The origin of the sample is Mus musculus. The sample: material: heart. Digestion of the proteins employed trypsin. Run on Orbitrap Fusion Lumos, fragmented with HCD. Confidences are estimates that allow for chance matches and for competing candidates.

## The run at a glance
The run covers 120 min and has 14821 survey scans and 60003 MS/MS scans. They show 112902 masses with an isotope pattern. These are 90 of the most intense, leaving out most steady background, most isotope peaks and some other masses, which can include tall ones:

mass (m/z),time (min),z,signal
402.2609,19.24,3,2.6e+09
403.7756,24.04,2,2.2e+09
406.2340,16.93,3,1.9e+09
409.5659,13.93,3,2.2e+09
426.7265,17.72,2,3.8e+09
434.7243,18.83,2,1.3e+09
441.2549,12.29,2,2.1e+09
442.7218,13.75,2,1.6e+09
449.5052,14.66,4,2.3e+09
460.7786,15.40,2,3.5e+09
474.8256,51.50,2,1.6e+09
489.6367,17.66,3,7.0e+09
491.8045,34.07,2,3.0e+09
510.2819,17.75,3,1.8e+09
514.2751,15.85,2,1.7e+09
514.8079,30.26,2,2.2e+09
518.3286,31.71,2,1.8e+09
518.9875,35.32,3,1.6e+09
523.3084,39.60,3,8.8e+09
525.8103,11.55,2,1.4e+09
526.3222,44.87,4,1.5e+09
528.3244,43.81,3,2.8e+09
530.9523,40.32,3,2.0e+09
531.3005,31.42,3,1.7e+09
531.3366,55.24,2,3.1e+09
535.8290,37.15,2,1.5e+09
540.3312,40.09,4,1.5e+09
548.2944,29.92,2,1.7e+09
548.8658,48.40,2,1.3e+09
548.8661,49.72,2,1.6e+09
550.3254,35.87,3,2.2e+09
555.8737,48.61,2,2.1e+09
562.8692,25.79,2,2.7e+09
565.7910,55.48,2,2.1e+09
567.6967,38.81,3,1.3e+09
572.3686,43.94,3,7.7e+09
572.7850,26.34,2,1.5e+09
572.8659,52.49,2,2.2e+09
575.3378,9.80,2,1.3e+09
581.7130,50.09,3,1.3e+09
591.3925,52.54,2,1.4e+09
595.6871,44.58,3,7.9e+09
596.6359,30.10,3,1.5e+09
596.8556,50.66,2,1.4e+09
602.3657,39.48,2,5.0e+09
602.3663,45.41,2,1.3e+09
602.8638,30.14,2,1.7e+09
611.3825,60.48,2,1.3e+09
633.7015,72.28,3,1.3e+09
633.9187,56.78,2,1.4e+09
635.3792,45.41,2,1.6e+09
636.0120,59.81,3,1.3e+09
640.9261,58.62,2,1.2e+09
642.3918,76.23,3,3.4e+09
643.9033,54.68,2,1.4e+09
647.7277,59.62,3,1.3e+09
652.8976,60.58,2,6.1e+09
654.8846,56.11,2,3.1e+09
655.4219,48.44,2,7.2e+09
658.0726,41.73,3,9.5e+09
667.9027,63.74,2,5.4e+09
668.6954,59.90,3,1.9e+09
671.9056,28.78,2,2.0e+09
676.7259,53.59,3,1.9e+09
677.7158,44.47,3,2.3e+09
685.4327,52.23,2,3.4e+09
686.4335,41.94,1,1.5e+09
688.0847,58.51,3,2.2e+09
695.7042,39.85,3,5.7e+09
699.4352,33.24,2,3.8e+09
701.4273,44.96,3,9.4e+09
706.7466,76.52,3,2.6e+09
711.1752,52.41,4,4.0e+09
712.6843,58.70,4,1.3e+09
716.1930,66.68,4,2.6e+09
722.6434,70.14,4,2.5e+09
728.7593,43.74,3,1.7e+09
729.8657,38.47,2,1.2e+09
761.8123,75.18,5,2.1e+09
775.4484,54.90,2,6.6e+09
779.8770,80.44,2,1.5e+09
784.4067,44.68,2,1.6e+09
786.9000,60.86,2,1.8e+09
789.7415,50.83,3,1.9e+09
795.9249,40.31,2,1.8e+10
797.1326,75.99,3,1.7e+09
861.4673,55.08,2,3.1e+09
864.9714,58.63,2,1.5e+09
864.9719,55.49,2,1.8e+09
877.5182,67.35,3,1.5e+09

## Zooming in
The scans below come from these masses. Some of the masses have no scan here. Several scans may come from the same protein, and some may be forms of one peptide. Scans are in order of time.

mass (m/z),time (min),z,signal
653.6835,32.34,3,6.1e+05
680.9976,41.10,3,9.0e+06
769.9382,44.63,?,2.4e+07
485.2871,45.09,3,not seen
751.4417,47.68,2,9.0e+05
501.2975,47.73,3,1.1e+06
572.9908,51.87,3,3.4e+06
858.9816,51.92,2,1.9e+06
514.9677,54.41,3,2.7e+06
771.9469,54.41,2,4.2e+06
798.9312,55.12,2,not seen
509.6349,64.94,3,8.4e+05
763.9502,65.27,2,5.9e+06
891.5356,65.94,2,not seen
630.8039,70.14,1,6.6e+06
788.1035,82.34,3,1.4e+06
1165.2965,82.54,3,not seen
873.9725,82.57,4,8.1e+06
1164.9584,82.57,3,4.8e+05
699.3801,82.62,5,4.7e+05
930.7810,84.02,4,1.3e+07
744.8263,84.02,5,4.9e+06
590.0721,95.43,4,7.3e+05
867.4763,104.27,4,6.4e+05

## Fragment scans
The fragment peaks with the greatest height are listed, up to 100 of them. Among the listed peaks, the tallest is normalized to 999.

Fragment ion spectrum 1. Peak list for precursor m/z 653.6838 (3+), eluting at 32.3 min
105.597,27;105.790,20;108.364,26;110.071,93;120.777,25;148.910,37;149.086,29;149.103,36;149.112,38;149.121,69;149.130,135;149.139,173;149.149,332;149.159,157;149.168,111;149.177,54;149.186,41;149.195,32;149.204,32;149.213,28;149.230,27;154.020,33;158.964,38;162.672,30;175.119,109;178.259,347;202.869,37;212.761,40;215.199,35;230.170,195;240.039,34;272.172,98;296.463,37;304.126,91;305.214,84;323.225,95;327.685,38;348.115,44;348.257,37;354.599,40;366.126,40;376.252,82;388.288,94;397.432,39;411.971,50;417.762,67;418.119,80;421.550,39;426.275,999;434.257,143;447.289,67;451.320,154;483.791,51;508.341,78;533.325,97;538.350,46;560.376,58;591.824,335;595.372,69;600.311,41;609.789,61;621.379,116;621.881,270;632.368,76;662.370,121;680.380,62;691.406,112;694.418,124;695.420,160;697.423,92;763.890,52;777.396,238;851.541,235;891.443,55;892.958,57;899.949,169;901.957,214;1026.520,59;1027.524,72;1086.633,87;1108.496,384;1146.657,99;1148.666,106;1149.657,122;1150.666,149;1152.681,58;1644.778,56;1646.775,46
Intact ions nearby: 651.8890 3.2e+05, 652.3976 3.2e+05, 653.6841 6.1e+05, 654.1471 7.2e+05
Peak assignments: y1 = 175.119 | whole tag = 305.214 | y4-NH3²⁺ = 417.762 | y4²⁺ = 426.275 | b1 = 434.257 | y5²⁺ = 483.791 | b2 = 533.325 | y7²⁺ = 591.824 | b3 = 662.370 | b4 = 777.396 | y4 = 851.541 | b10²⁺ = 892.958 | b7 = 1108.496
Best hit: [TMTpro]-EVEN[Deamidated]SEDPK[TMTpro]FR
Match confidence: firm, 99%

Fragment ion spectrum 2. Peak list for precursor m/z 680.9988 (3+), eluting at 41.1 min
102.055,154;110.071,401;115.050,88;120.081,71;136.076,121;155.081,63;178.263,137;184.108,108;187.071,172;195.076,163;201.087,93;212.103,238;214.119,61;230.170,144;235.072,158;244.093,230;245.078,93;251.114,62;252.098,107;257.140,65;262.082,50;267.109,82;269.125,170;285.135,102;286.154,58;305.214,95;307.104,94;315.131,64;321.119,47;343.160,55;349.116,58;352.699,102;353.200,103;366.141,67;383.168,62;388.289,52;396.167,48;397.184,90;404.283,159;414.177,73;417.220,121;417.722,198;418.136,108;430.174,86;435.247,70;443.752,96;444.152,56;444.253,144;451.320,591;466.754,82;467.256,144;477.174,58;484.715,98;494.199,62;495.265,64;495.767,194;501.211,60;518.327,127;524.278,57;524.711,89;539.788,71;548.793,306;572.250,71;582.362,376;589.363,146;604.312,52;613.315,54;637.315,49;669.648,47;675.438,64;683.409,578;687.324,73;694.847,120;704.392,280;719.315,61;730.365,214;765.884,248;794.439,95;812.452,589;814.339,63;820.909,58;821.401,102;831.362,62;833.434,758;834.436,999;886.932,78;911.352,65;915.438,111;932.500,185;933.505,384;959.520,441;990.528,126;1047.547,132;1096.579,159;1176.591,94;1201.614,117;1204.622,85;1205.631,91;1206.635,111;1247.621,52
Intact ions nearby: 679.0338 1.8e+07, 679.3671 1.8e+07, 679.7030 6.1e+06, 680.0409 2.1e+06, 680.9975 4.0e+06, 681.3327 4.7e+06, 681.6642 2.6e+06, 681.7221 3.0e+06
Peak assignments: imm E = 102.055 | imm H = 110.071 | imm F = 120.081 | imm Y = 136.076 | internal PG = 155.081 | a2 = 184.108 | b2-NH3 = 195.076 | b2 = 212.103 | b3-H2O = 251.114 | b3-NH3 = 252.098 | internal HF-CO = 257.140 | internal EH = 267.109 | b3 = 269.125 | internal HF = 285.135 | whole tag = 305.214 | b4-NH3 = 366.141 | b4 = 383.168 | internal EHF-H2O = 396.167 | internal PGNQ = 397.184 | internal EHF = 414.177 | internal YEH = 430.174 | y1 = 451.320 | b5-NH3 = 494.199 | internal AYEH = 501.211 | y6-H2O²⁺ = 539.788 | y6²⁺ = 548.793 | y2 = 582.362 | y7-H2O²⁺ = 604.312 | y7²⁺ = 613.315 | y3 = 683.409 | y8²⁺ = 694.847 | y9²⁺ = 730.365 | y10²⁺ = 765.884 | y4-H2O = 794.439 | y4 = 812.452 | y11-H2O²⁺ = 820.909 | y11-NH3²⁺ = 821.401 | y12²⁺ = 886.932 | y13²⁺ = 915.438 | y5 = 959.520 | y6 = 1096.579
Best hit: NPGNQAAYEHFETMK[TMTpro]
Match confidence: firm, 99%

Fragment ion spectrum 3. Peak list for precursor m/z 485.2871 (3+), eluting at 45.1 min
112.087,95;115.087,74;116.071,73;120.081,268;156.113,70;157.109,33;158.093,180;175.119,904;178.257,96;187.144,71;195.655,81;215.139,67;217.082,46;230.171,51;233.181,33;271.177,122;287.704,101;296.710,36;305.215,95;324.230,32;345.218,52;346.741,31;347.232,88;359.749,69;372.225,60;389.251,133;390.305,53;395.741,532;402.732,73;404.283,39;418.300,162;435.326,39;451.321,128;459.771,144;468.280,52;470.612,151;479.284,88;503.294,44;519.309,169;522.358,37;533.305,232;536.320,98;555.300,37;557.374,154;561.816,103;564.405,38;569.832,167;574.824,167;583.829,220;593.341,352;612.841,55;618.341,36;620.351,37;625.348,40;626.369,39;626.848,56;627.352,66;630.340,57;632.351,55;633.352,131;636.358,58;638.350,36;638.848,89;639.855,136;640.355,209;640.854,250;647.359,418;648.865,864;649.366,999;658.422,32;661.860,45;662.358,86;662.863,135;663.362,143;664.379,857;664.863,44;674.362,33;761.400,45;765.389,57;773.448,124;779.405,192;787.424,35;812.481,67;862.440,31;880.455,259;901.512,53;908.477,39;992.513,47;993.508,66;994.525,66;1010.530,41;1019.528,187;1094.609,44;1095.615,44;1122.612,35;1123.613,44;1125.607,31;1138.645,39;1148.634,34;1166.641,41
Peak assignments: imm R-NH3 = 112.087 | imm F = 120.081 | y1-H2O = 157.109 | y1-NH3 = 158.093 | y1 = 175.119 | internal TL-CO = 187.144 | internal TL = 215.139 | internal TD = 217.082 | y2-NH3 = 271.177 | b2²⁺ = 287.704 | whole tag = 305.215 | y3-NH3 = 372.225 | y3 = 389.251 | a1 = 390.305 | b4²⁺ = 395.741 | b1 = 418.300 | b6²⁺ = 459.771 | p-H2O³⁺ = 479.284 | b7²⁺ = 533.305 | y4 = 536.320 | b2-NH3 = 557.374 | b8-H2O²⁺ = 574.824 | b8²⁺ = 583.829 | y5 = 593.341 | b3-NH3 = 658.422 | y6 = 664.379 | y7-H2O = 761.400 | b4-NH3 = 773.448 | y7 = 779.405 | y8-H2O = 862.440 | y8 = 880.455 | b6-NH3 = 901.512 | y9-NH3 = 1019.528 | b8-H2O = 1148.634 | b8 = 1166.641
Best hit: [TMTpro]-IRTDAGFTLR
Match confidence: firm, 99%

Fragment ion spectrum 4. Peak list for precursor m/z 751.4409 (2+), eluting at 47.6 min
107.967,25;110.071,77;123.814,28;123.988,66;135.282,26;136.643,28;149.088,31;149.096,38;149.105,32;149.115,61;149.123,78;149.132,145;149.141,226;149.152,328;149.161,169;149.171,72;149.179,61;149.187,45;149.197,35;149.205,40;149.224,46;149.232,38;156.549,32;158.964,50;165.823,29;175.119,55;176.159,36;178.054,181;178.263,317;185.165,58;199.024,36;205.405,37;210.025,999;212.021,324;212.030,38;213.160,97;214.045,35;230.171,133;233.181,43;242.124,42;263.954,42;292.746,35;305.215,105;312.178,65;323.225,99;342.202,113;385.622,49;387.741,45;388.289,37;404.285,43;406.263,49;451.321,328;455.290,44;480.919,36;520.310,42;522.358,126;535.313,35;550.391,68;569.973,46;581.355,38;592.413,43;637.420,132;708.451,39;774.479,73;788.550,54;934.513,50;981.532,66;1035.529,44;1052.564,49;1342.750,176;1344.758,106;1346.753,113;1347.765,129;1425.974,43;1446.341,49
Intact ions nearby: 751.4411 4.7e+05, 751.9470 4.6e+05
Peak assignments: imm H = 110.071 | a2 = 185.165 | b2 = 213.160 | whole tag = 305.215 | b3 = 342.202 | y1 = 451.321 | b4 = 455.290 | y2 = 550.391 | y3 = 637.420 | y4 = 774.479 | y5 = 934.513
Best hit: LVELLC[Carbamidomethyl]HSVK[TMTpro]
Match confidence: firm, 99%

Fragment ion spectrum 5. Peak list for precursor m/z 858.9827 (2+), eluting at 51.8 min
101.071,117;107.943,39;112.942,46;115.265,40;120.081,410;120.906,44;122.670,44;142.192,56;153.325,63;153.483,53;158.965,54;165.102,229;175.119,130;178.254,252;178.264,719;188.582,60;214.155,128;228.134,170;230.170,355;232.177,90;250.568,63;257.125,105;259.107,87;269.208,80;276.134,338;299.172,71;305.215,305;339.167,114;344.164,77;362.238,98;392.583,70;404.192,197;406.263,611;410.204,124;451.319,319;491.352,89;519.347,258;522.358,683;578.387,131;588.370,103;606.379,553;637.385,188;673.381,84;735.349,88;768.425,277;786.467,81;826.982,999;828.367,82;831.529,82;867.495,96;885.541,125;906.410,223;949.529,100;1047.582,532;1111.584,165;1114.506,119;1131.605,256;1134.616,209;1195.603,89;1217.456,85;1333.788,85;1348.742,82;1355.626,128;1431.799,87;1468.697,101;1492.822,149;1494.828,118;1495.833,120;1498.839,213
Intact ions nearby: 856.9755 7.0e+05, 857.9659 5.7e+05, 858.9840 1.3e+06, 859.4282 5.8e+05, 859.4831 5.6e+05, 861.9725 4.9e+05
Peak assignments: whole tag = 305.215 | internal PM[Oxidation]V = 344.164 | b1 = 406.263 | y1 = 451.319 | a2 = 491.352 | b2 = 519.347 | y2 = 522.358 | a3 = 578.387 | b3-H2O = 588.370 | b3 = 606.379 | y3 = 637.385 | y4 = 768.425 | b5-CH4SO = 786.467 | p-CH4SO²⁺ = 826.982 | y5 = 867.495 | b6-CH4SO = 885.541 | b6 = 949.529 | y7-CH4SO = 1047.582 | y7 = 1111.584 | b8-CH4SO = 1131.605 | y8-CH4SO = 1134.616 | b8 = 1195.603
Best hit: [TMTpro]-TISPM[Oxidation]VMDAK[TMTpro]
Match confidence: firm, 99%

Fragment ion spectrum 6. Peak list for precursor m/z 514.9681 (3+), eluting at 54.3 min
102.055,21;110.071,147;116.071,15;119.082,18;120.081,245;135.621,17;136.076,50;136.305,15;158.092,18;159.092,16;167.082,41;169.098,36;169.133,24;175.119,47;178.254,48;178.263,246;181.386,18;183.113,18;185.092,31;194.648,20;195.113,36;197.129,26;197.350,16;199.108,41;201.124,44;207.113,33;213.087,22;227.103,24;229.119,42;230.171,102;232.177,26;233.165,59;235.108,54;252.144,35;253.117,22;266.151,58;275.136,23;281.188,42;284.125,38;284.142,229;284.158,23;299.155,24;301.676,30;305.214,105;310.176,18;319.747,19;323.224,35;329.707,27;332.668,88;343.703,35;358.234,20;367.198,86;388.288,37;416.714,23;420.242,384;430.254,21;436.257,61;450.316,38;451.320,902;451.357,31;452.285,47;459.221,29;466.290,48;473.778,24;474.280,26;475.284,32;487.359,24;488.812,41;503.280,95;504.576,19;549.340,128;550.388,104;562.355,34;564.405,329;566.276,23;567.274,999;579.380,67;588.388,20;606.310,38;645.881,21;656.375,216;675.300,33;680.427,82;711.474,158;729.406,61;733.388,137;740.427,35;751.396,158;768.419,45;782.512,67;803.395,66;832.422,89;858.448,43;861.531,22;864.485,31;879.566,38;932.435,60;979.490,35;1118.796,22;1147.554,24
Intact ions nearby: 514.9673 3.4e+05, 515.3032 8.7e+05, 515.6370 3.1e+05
Peak assignments: imm F = 120.081 | internal PA = 169.098 | internal PP = 195.113 | internal PPA = 266.151 | whole tag = 305.214 | b1 = 420.242 | y1 = 451.320 | y6²⁺ = 488.812 | b2-CH4SO = 503.280 | y2 = 564.405 | b2 = 567.274 | y3 = 711.474 | b5-CH4SO = 768.419 | y4 = 782.512 | b5 = 832.422 | y5 = 879.566 | b6 = 979.490
Best hit: [TMTpro]-DM[Oxidation]PPAFIK[TMTpro]
Match confidence: firm, 99%

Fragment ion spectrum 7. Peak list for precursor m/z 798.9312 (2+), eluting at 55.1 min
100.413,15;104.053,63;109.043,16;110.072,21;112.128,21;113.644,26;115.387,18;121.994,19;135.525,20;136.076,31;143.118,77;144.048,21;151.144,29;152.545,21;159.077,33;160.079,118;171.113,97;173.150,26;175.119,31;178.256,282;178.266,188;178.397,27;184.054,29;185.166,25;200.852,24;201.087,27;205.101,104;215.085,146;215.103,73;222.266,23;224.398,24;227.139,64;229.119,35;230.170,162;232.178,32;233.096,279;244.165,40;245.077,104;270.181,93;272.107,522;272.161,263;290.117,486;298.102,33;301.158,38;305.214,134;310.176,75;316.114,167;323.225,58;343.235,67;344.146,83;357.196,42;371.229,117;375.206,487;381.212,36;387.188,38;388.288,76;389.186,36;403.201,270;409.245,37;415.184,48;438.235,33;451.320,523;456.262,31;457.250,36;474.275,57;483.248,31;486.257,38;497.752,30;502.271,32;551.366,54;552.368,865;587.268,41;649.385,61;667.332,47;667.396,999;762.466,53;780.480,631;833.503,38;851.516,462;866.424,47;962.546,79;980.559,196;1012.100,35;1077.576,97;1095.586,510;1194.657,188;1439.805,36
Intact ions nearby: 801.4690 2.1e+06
Peak assignments: imm M = 104.053 | internal GL-CO = 143.118 | internal TG = 159.077 | internal GL = 171.113 | internal EA = 201.087 | a2 = 205.101 | b2-H2O = 215.085 | internal VD = 215.103 | internal ID = 229.119 | b2 = 233.096 | internal DE = 245.077 | internal GLV = 270.181 | b3-H2O = 272.107 | internal TGL = 272.161 | b3 = 290.117 | internal DEA-H2O = 298.102 | whole tag = 305.214 | internal DEA = 316.114 | internal VDE = 344.146 | internal TGLV = 371.229 | a4 = 375.206 | b4 = 403.201 | internal VDEA = 415.184 | y1 = 451.320 | a5 = 474.275 | b5 = 502.271 | y2 = 552.368 | y3-H2O = 649.385 | y3 = 667.396 | y4-H2O = 762.466 | y4 = 780.480 | y5-H2O = 833.503 | y5 = 851.516 | y6-H2O = 962.546 | y6 = 980.559 | y7-H2O = 1077.576 | y7 = 1095.586 | y8 = 1194.657
Best hit: MTGLVDEAIDTK[TMTpro]
Match confidence: firm, 99%

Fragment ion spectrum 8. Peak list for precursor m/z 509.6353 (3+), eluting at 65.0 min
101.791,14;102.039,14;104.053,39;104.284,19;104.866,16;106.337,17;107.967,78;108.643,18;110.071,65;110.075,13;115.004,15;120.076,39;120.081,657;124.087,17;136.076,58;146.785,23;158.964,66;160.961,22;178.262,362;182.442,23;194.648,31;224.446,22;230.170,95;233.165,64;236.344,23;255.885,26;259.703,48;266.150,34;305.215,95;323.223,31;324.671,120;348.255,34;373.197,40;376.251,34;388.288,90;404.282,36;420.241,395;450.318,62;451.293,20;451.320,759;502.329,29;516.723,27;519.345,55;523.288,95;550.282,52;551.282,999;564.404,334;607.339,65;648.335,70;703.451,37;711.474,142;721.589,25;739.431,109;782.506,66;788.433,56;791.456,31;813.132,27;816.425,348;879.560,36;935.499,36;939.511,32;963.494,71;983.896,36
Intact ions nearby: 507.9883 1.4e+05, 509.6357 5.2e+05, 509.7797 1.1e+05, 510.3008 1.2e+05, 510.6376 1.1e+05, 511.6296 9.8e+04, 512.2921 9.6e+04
Relative to scan 6, the neutral mass is about 16.00 Da lighter. Shared peaks include that scan's b1, y1, y2, y3, y4 and y5. Moved by the same mass: scan 6's b2 to 551.282, b5 to 816.425, b6 to 963.494.
Peak assignments: imm M = 104.053 | imm F = 120.081 | internal PPA = 266.150 | whole tag = 305.215 | b1 = 420.241 | y1 = 451.320 | a2 = 523.288 | b2 = 551.282 | y2 = 564.404 | b3 = 648.335 | y3 = 711.474 | y4 = 782.506 | a5 = 788.433 | b5 = 816.425 | y5 = 879.560 | a6 = 935.499 | b6 = 963.494
Best hit: [TMTpro]-DMPPAFIK[TMTpro]
Match confidence: firm, 99%

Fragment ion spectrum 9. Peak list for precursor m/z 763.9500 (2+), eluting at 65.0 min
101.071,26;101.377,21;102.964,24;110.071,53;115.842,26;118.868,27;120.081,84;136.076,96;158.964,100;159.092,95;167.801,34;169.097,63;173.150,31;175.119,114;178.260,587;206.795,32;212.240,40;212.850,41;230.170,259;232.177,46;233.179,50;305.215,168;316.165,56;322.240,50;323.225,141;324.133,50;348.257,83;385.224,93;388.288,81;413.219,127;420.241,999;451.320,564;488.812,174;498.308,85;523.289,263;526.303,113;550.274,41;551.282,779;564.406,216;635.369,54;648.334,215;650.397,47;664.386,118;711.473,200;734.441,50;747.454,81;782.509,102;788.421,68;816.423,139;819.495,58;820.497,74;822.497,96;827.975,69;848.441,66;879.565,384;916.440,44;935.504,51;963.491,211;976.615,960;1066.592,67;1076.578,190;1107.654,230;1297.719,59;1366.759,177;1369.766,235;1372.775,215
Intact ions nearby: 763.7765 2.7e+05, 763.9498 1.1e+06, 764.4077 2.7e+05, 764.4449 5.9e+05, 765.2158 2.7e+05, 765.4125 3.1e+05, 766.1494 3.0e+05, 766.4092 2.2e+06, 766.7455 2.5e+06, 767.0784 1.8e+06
Same neutral mass as scan 8, at another charge and at about the same time. Recurring here: that scan's b3, b5, b6, y1, y2, y3, y4 and y5.
Peak assignments: imm F = 120.081 | internal PA = 169.097 | whole tag = 305.215 | internal PAF = 316.165 | internal PPAF = 413.219 | b1 = 420.241 | y1 = 451.320 | y6²⁺ = 488.812 | a2 = 523.289 | internal PPAFI = 526.303 | b2 = 551.282 | y2 = 564.406 | b3 = 648.334 | y3 = 711.473 | y4 = 782.509 | b5 = 816.423 | y5 = 879.565 | a6 = 935.504 | b6 = 963.491 | y6 = 976.615 | b7 = 1076.578 | y7 = 1107.654
Best hit: [TMTpro]-DMPPAFIK[TMTpro]
Match confidence: firm, 99%

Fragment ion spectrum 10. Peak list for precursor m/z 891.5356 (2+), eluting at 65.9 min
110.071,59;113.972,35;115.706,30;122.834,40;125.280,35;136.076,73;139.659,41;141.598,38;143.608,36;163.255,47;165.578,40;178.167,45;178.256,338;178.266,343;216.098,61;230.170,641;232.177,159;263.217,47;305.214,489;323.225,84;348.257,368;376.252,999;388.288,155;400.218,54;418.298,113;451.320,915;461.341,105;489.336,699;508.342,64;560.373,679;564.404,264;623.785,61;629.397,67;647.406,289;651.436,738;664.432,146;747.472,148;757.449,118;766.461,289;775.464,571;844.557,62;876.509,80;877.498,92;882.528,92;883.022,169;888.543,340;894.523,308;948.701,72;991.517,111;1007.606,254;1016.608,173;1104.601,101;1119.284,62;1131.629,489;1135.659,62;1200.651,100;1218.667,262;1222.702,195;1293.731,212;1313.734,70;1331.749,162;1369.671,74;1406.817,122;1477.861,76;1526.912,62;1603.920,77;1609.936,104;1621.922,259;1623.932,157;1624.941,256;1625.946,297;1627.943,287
Peak assignments: internal SQ = 216.098 | whole tag = 305.214 | a1 = 348.257 | b1 = 376.252 | internal LASQ = 400.218 | y1 = 451.320 | a2 = 461.341 | b2 = 489.336 | b3 = 560.373 | y2 = 564.404 | b4-H2O = 629.397 | b4 = 647.406 | y3 = 651.436 | a5 = 747.472 | b5-H2O = 757.449 | y4 = 766.461 | b5 = 775.464 | y5-H2O = 876.509 | y5-NH3 = 877.498 | p-H2O²⁺ = 882.528 | p-NH3²⁺ = 883.022 | b6 = 888.543 | y5 = 894.523 | y6 = 1007.606 | b7 = 1016.608 | b8 = 1131.629 | y7 = 1135.659 | b9-H2O = 1200.651 | b9 = 1218.667 | y8 = 1222.702 | y9 = 1293.731 | b10-H2O = 1313.734 | b10 = 1331.749 | y10 = 1406.817
Best hit: [TMTpro]-ALASQLQDSLK[TMTpro]
Match confidence: firm, 99%

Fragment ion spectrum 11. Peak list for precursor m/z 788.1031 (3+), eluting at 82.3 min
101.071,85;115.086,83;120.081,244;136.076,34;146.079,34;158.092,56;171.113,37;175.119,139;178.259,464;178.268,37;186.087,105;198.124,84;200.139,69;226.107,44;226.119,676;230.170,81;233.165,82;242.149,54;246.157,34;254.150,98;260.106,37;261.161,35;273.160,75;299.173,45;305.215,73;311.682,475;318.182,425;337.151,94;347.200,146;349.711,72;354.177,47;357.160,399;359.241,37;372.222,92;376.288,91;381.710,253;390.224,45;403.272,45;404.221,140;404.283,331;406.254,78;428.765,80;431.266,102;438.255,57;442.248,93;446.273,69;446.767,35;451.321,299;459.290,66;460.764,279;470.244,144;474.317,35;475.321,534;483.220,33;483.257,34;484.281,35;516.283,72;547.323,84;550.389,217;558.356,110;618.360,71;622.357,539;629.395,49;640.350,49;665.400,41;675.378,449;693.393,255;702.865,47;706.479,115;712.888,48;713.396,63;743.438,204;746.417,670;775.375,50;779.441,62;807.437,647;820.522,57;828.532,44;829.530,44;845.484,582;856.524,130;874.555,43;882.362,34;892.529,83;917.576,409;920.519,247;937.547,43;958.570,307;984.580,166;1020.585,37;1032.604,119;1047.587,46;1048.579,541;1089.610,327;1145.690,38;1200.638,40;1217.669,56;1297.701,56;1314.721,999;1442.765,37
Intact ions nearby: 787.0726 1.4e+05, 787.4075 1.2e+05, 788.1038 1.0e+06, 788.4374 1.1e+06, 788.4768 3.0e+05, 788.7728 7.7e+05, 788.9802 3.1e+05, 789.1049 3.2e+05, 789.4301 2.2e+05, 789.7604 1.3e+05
Peak assignments: imm Q = 101.071 | y1-NH3 = 158.092 | internal VA = 171.113 | y1 = 175.119 | internal AN = 186.087 | internal QP-CO = 198.124 | internal QP = 226.119 | internal IQ = 242.149 | y2 = 246.157 | internal QM = 260.106 | internal ANI = 299.173 | whole tag = 305.215 | internal QPQ = 354.177 | internal PQM = 357.160 | y3 = 359.241 | a1 = 376.288 | b1 = 404.283 | y4 = 446.273 | internal PQML = 470.244 | b2 = 475.321 | y5 = 547.323 | b3-CH4SO = 558.356 | y6 = 618.360 | b3 = 622.357 | b4-CH4SO = 629.395 | internal PQMLVA = 640.350 | a4 = 665.400 | y7 = 675.378 | b4 = 693.393 | y14-H2O²⁺ = 712.888 | b5-CH4SO = 743.438 | y8 = 746.417 | a5 = 779.441 | b5 = 807.437 | y9 = 845.484 | b6-CH4SO = 856.524 | a6 = 892.529 | b6 = 920.519 | y10 = 958.570 | b7-CH4SO = 984.580 | a7 = 1020.585 | b7 = 1048.579 | y11 = 1089.610 | y12-NH3 = 1200.638 | y12 = 1217.669 | y13-NH3 = 1297.701 | y13 = 1314.721
Best hit: [TMTpro]-VAM[Oxidation]ANIQPQMLVAGATSIAR
Match confidence: firm, 99%

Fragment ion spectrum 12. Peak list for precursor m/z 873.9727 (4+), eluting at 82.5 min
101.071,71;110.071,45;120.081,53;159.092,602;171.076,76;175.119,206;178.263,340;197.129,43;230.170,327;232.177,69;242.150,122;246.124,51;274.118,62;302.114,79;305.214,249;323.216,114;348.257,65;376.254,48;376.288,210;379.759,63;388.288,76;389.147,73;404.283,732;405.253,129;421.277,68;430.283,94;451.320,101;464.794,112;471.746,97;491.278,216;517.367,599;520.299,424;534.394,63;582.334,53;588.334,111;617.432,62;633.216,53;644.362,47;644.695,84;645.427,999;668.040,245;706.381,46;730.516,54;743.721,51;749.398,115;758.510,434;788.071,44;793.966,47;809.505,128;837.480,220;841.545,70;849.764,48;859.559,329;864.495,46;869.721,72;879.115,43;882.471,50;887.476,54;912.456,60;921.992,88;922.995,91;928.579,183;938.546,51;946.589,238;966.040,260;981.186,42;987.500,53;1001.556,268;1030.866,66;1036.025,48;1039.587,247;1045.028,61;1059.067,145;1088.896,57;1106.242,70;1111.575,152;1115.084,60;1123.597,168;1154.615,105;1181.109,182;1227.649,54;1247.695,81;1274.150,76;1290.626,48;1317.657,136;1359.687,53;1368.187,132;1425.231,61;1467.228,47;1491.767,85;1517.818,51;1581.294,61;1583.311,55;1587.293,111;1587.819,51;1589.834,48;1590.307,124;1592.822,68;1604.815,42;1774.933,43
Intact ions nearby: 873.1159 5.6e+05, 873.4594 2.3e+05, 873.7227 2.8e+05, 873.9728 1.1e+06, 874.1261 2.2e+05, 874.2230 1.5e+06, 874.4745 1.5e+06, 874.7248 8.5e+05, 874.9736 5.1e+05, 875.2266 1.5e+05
Peak assignments: imm Q = 101.071 | imm W = 159.092 | y1 = 175.119 | internal LQ = 242.150 | internal SW-CO = 246.124 | internal SW = 274.118 | internal WD = 302.114 | whole tag = 305.214 | a1 = 376.288 | internal SWD = 389.147 | b1 = 404.283 | y4²⁺ = 405.253 | b2 = 517.367 | y6²⁺ = 520.299 | y10³⁺ = 582.334 | a3 = 617.432 | y11³⁺ = 644.362 | y11³⁺ iso1 = 644.695 | b3 = 645.427 | y12³⁺ = 668.040 | y13³⁺ = 706.381 | a4 = 730.516 | y14³⁺ = 749.398 | b4 = 758.510 | y8²⁺ = 793.966 | y4 = 809.505 | y9²⁺ = 837.480 | b5-H2O = 841.545 | y16³⁺ = 849.764 | b5 = 859.559 | p-NH3⁴⁺ = 869.721 | y18³⁺ = 912.456 | b6-H2O = 928.579 | y5 = 938.546 | b6 = 946.589 | y11²⁺ = 966.040 | y12²⁺ = 1001.556 | y6 = 1039.587 | y13²⁺ = 1059.067 | y14-NH3²⁺ = 1115.084 | y14²⁺ = 1123.597 | y7 = 1154.615 | y15²⁺ = 1181.109 | b16²⁺ = 1227.649 | b8 = 1247.695 | y16²⁺ = 1274.150 | y17²⁺ = 1317.657 | y18²⁺ = 1368.187 | b10 = 1491.767
Best hit: [TMTpro]-VLQLTSWDEDAWASK[TMTpro]DTEAMK[TMTpro]R
Match confidence: firm, 99%

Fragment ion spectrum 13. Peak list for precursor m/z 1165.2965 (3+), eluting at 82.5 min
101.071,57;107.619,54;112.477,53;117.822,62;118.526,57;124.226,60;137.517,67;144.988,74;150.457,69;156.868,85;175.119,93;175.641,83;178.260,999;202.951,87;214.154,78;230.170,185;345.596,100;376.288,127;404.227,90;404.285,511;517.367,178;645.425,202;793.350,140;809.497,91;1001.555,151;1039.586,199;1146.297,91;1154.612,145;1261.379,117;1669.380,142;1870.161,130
Peak assignments: imm Q = 101.071 | y1 = 175.119 | a1 = 376.288 | b1 = 404.285 | b2 = 517.367 | b3 = 645.425 | y4 = 809.497 | y12²⁺ = 1001.555 | y6 = 1039.586 | y7 = 1154.612
Best hit: [TMTpro]-VLQLTSWDEDAWASK[TMTpro]DTEAMK[TMTpro]R via the M+1 peak
Match confidence: good, 90%

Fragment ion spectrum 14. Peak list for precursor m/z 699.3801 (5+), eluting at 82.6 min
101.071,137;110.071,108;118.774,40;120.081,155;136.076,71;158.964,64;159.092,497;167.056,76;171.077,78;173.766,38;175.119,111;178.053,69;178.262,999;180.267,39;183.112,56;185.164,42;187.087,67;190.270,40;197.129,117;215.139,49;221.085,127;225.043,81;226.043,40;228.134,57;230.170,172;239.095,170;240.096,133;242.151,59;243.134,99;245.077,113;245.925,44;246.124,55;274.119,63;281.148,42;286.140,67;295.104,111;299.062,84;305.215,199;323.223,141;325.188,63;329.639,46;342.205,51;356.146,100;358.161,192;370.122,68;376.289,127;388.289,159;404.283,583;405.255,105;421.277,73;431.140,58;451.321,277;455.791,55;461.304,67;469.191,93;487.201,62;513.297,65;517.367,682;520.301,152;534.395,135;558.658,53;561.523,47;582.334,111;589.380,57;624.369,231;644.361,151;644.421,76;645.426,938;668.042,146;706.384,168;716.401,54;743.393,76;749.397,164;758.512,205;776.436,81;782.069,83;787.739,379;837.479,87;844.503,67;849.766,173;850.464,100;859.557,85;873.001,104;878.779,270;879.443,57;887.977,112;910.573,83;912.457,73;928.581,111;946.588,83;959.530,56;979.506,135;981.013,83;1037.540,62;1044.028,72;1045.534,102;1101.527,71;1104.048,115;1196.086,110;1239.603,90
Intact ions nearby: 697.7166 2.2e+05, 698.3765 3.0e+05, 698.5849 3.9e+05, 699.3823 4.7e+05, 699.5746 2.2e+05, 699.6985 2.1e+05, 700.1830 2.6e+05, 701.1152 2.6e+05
Same neutral mass as scan 12, at another charge and at about the same time. Recurring here: that scan's y9²⁺, y10³⁺, y11³⁺, y12³⁺, y13³⁺, y14³⁺, y16³⁺ and y18³⁺.
Peak assignments: imm Q = 101.071 | imm W = 159.092 | y1 = 175.119 | internal LT-H2O = 197.129 | internal LT = 215.139 | internal LQ = 242.151 | internal DE = 245.077 | internal SW-CO = 246.124 | internal SW = 274.119 | whole tag = 305.215 | a1 = 376.289 | b1 = 404.283 | y4²⁺ = 405.255 | internal DEDA = 431.140 | b2 = 517.367 | y6²⁺ = 520.301 | y9³⁺ = 558.658 | y10³⁺ = 582.334 | y11³⁺ = 644.361 | b3 = 645.426 | y12³⁺ = 668.042 | y13³⁺ = 706.384 | y14³⁺ = 749.397 | b4 = 758.512 | y15³⁺ = 787.739 | y9²⁺ = 837.479 | y16³⁺ = 849.766 | b5 = 859.557 | y10²⁺ = 873.001 | y17³⁺ = 878.779 | y18³⁺ = 912.457 | b6-H2O = 928.581 | b6 = 946.588
Best hit: [TMTpro]-VLQLTSWDEDAWASK[TMTpro]DTEAMK[TMTpro]R
Match confidence: firm, 99%

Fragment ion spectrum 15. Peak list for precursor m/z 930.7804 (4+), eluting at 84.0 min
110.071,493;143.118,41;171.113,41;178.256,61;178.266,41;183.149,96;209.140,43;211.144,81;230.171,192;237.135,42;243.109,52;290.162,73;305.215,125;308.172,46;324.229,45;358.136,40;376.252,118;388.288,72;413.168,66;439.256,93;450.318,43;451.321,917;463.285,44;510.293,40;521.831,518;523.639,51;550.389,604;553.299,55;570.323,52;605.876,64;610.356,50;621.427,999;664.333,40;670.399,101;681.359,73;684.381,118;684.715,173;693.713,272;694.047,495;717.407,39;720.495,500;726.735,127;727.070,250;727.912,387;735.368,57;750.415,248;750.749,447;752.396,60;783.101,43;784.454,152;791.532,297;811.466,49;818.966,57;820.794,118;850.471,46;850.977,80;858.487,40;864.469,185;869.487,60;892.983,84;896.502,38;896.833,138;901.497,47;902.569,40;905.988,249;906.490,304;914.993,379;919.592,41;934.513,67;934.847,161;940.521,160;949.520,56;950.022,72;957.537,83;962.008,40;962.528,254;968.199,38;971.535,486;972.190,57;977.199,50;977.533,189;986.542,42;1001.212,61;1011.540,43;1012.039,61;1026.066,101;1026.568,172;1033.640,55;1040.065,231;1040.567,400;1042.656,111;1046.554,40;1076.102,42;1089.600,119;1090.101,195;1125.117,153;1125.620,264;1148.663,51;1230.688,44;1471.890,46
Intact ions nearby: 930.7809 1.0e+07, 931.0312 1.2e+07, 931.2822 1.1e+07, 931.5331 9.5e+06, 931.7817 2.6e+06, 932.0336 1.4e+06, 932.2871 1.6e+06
Peak assignments: imm H = 110.071 | internal VA-CO = 143.118 | internal VA = 171.113 | internal PI-CO = 183.149 | internal HV-CO = 209.140 | internal PI = 211.144 | internal HV = 237.135 | internal NQ = 243.109 | whole tag = 305.215 | internal HVA = 308.172 | internal PIL = 324.229 | internal DNQ = 358.136 | b1 = 376.252 | internal PAED = 413.168 | internal PILD = 439.256 | y1 = 451.321 | b2 = 463.285 | b4²⁺ = 521.831 | y2 = 550.389 | internal PILDN = 553.299 | b6²⁺ = 605.876 | b3 = 610.356 | y3 = 621.427 | b7²⁺ = 670.399 | internal PILDNQ = 681.359 | b13³⁺ = 693.713 | b13³⁺ iso1 = 694.047 | y4 = 720.495 | b14³⁺ = 726.735 | b14³⁺ iso1 = 727.070 | b8²⁺ = 727.912 | b15³⁺ = 750.415 | b15³⁺ iso1 = 750.749 | b9²⁺ = 784.454 | y5 = 791.532 | b10²⁺ = 864.469 | b19³⁺ = 896.502 | y6-NH3 = 902.569 | b11-H2O²⁺ = 905.988 | b11-H2O²⁺ iso1 = 906.490 | b11²⁺ = 914.993 | y6 = 919.592 | b20³⁺ = 934.513 | b20³⁺ iso1 = 934.847 | b12-H2O²⁺ = 962.528 | b12²⁺ = 971.535 | b21³⁺ = 977.199 | y7 = 1033.640 | b13²⁺ = 1040.065 | b13²⁺ iso1 = 1040.567 | b4 = 1042.656 | b14²⁺ = 1089.600 | b14²⁺ iso1 = 1090.101 | b15²⁺ = 1125.117 | b15²⁺ iso1 = 1125.620 | y8 = 1148.663 | y11 = 1471.890
Best hit: [TMTpro]-ASFK[TMTpro]PAEDLC[Carbamidomethyl]TLHVAPILDNQAVAVK[TMTpro]
Match confidence: firm, 99%

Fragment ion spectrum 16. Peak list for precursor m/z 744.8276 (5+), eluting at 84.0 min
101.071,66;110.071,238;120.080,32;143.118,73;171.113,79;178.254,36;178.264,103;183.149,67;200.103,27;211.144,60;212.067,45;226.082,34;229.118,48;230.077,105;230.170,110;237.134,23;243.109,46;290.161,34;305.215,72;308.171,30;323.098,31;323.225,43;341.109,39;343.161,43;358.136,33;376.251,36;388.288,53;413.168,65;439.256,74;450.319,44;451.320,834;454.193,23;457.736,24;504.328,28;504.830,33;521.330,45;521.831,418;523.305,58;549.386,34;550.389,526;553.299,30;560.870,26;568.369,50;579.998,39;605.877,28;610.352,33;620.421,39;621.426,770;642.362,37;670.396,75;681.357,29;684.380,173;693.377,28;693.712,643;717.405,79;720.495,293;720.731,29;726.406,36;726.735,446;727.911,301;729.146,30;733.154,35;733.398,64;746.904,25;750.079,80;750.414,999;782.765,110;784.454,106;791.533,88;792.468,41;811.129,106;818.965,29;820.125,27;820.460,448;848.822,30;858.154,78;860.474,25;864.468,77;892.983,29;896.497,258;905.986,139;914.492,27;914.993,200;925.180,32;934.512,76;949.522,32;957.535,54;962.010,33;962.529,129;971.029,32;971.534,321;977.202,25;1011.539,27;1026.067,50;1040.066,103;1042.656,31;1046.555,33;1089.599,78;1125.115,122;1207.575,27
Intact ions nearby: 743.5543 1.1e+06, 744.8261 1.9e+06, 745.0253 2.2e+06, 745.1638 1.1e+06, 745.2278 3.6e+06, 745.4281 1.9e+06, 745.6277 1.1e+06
The same neutral mass as scan 15, in a different charge state and at about the same time. Shared peaks include scan 15's b19³⁺, b20³⁺, b21³⁺, y1, y2, y3, y4 and y5.
Peak assignments: imm Q = 101.071 | imm H = 110.071 | imm F = 120.080 | internal VA-CO = 143.118 | internal VA = 171.113 | internal PI-CO = 183.149 | internal QA = 200.103 | internal PI = 211.144 | internal DL = 229.118 | internal DN = 230.077 | internal HV = 237.134 | internal NQ = 243.109 | whole tag = 305.215 | internal HVA = 308.171 | internal LDN = 343.161 | internal DNQ = 358.136 | b1 = 376.251 | internal PAED = 413.168 | internal PILD = 439.256 | y1 = 451.320 | b4²⁺ = 521.831 | y2 = 550.389 | internal PILDN = 553.299 | b6²⁺ = 605.877 | b3 = 610.352 | y3 = 621.426 | b7²⁺ = 670.396 | internal PILDNQ = 681.357 | b13³⁺ = 693.712 | y4 = 720.495 | b14³⁺ = 726.735 | b8²⁺ = 727.911 | b15³⁺ = 750.414 | b16³⁺ = 782.765 | b9²⁺ = 784.454 | y5 = 791.533 | b17³⁺ = 820.460 | b18³⁺ = 858.154 | b10²⁺ = 864.468 | b19³⁺ = 896.497 | b11-H2O²⁺ = 905.986 | b11²⁺ = 914.993 | b20³⁺ = 934.512 | b12-H2O²⁺ = 962.529 | b12²⁺ = 971.534 | b21³⁺ = 977.202 | b13²⁺ = 1040.066 | b4 = 1042.656 | b14²⁺ = 1089.599 | b15²⁺ = 1125.115
Best hit: [TMTpro]-ASFK[TMTpro]PAEDLC[Carbamidomethyl]TLHVAPILDNQAVAVK[TMTpro]
Match confidence: firm, 99%

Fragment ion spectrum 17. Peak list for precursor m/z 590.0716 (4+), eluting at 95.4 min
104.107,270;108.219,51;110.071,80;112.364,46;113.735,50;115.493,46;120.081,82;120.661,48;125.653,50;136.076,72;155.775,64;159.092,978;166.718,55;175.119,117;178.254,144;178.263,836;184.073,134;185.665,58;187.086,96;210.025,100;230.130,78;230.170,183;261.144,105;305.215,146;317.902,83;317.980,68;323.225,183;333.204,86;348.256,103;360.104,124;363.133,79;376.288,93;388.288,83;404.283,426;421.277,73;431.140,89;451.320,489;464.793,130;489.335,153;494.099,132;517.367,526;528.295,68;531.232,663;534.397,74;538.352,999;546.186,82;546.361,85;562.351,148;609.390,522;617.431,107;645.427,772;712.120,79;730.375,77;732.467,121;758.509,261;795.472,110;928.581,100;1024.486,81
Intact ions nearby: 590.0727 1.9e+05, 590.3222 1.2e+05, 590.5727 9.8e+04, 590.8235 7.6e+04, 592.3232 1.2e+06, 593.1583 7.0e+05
Against scan 12, this peptide measures about 1135.60 Da lighter. Recurring here: scan 12's b1, b2, b3 and b4.
Peak assignments: imm W = 159.092 | whole tag = 305.215 | internal DED = 360.104 | a1 = 376.288 | b1 = 404.283 | internal DEDA = 431.140 | y1 = 451.320 | b2 = 517.367 | y2 = 538.352 | internal WDED = 546.186 | y3 = 609.390 | a3 = 617.431 | b3 = 645.427 | b4 = 758.509 | y4 = 795.472 | b6-H2O = 928.581
Best hit: [TMTpro]-VLQLTSWDEDAWASK[TMTpro]
Match confidence: firm, 99%

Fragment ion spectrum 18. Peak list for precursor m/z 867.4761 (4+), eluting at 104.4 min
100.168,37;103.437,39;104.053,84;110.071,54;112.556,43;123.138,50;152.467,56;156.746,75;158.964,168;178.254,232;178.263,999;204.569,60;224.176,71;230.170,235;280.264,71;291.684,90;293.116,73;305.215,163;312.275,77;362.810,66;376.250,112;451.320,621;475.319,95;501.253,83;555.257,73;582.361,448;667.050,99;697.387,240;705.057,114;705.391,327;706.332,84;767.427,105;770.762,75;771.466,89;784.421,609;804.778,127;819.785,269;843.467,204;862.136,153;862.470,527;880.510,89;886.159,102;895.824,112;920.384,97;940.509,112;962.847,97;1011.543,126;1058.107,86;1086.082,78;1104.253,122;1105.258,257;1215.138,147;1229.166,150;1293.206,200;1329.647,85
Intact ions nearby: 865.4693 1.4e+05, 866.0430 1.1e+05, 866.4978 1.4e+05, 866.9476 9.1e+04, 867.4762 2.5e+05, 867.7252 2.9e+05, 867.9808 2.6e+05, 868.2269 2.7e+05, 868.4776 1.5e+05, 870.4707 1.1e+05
Peak assignments: imm M = 104.053 | y2²⁺ = 291.684 | whole tag = 305.215 | b1 = 376.250 | y1 = 451.320 | b2 = 475.319 | y2 = 582.361 | y3 = 697.387 | b12³⁺ = 705.057 | b4 = 767.427 | y4 = 784.421 | b17³⁺ = 862.136 | b5 = 880.510 | y6 = 940.509 | y7 = 1011.543
Best hit: [TMTpro]-AVYELLK[TMTpro]DRWDDLTEAGVSDMK[TMTpro]
Match confidence: firm, 99%

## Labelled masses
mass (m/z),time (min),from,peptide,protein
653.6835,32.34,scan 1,[TMTpro]-EVEN[Deamidated]SEDPK[TMTpro]FR,Vcl
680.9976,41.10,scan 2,NPGNQAAYEHFETMK[TMTpro],Vcl
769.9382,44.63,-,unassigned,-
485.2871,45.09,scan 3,[TMTpro]-IRTDAGFTLR,Vcl
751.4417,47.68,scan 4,LVELLC[Carbamidomethyl]HSVK[TMTpro],Podxl
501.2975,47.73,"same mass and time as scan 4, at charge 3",LVELLC[Carbamidomethyl]HSVK[TMTpro],Podxl
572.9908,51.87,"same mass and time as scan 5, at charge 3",[TMTpro]-TISPM[Oxidation]VMDAK[TMTpro],Vcl
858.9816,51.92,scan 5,[TMTpro]-TISPM[Oxidation]VMDAK[TMTpro],Vcl
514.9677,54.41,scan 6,[TMTpro]-DM[Oxidation]PPAFIK[TMTpro],Vcl
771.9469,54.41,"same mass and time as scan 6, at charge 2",[TMTpro]-DM[Oxidation]PPAFIK[TMTpro],Vcl
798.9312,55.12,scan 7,MTGLVDEAIDTK[TMTpro],Vcl
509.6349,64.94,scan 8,[TMTpro]-DMPPAFIK[TMTpro],Vcl
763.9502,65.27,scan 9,[TMTpro]-DMPPAFIK[TMTpro],Vcl
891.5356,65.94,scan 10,[TMTpro]-ALASQLQDSLK[TMTpro],Vcl
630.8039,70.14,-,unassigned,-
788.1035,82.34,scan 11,[TMTpro]-VAM[Oxidation]ANIQPQMLVAGATSIAR,Vcl
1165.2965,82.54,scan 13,[TMTpro]-VLQLTSWDEDAWASK[TMTpro]DTEAMK[TMTpro]R via the M+1 peak,Vcl
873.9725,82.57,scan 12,[TMTpro]-VLQLTSWDEDAWASK[TMTpro]DTEAMK[TMTpro]R,Vcl
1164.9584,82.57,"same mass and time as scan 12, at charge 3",[TMTpro]-VLQLTSWDEDAWASK[TMTpro]DTEAMK[TMTpro]R,Vcl
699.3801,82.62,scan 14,[TMTpro]-VLQLTSWDEDAWASK[TMTpro]DTEAMK[TMTpro]R,Vcl
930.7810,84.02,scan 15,[TMTpro]-ASFK[TMTpro]PAEDLC[Carbamidomethyl]TLHVAPILDNQAVAVK[TMTpro],Podxl
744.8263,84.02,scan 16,[TMTpro]-ASFK[TMTpro]PAEDLC[Carbamidomethyl]TLHVAPILDNQAVAVK[TMTpro],Podxl
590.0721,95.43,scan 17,[TMTpro]-VLQLTSWDEDAWASK[TMTpro],Vcl
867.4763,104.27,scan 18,[TMTpro]-AVYELLK[TMTpro]DRWDDLTEAGVSDMK[TMTpro],Podxl

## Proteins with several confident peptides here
- Scans 1, 2, 3, 5, 6, 7, 8, 9, 10, 11, 12, 13, 14 and 17: 10 peptides of Vinculin (Vcl, Q64727). These scans cover residues 73-80, 247-268, 571-581, 685-699, 709-720, 739-758, 770-780, 793-802 and 1048-1057 of its 1066 residues.
- Scans 4, 15, 16 and 18: 3 peptides of Podocalyxin (Podxl, Q9R0M4). These scans cover residues 321-356 and 368-389 of its 503 residues.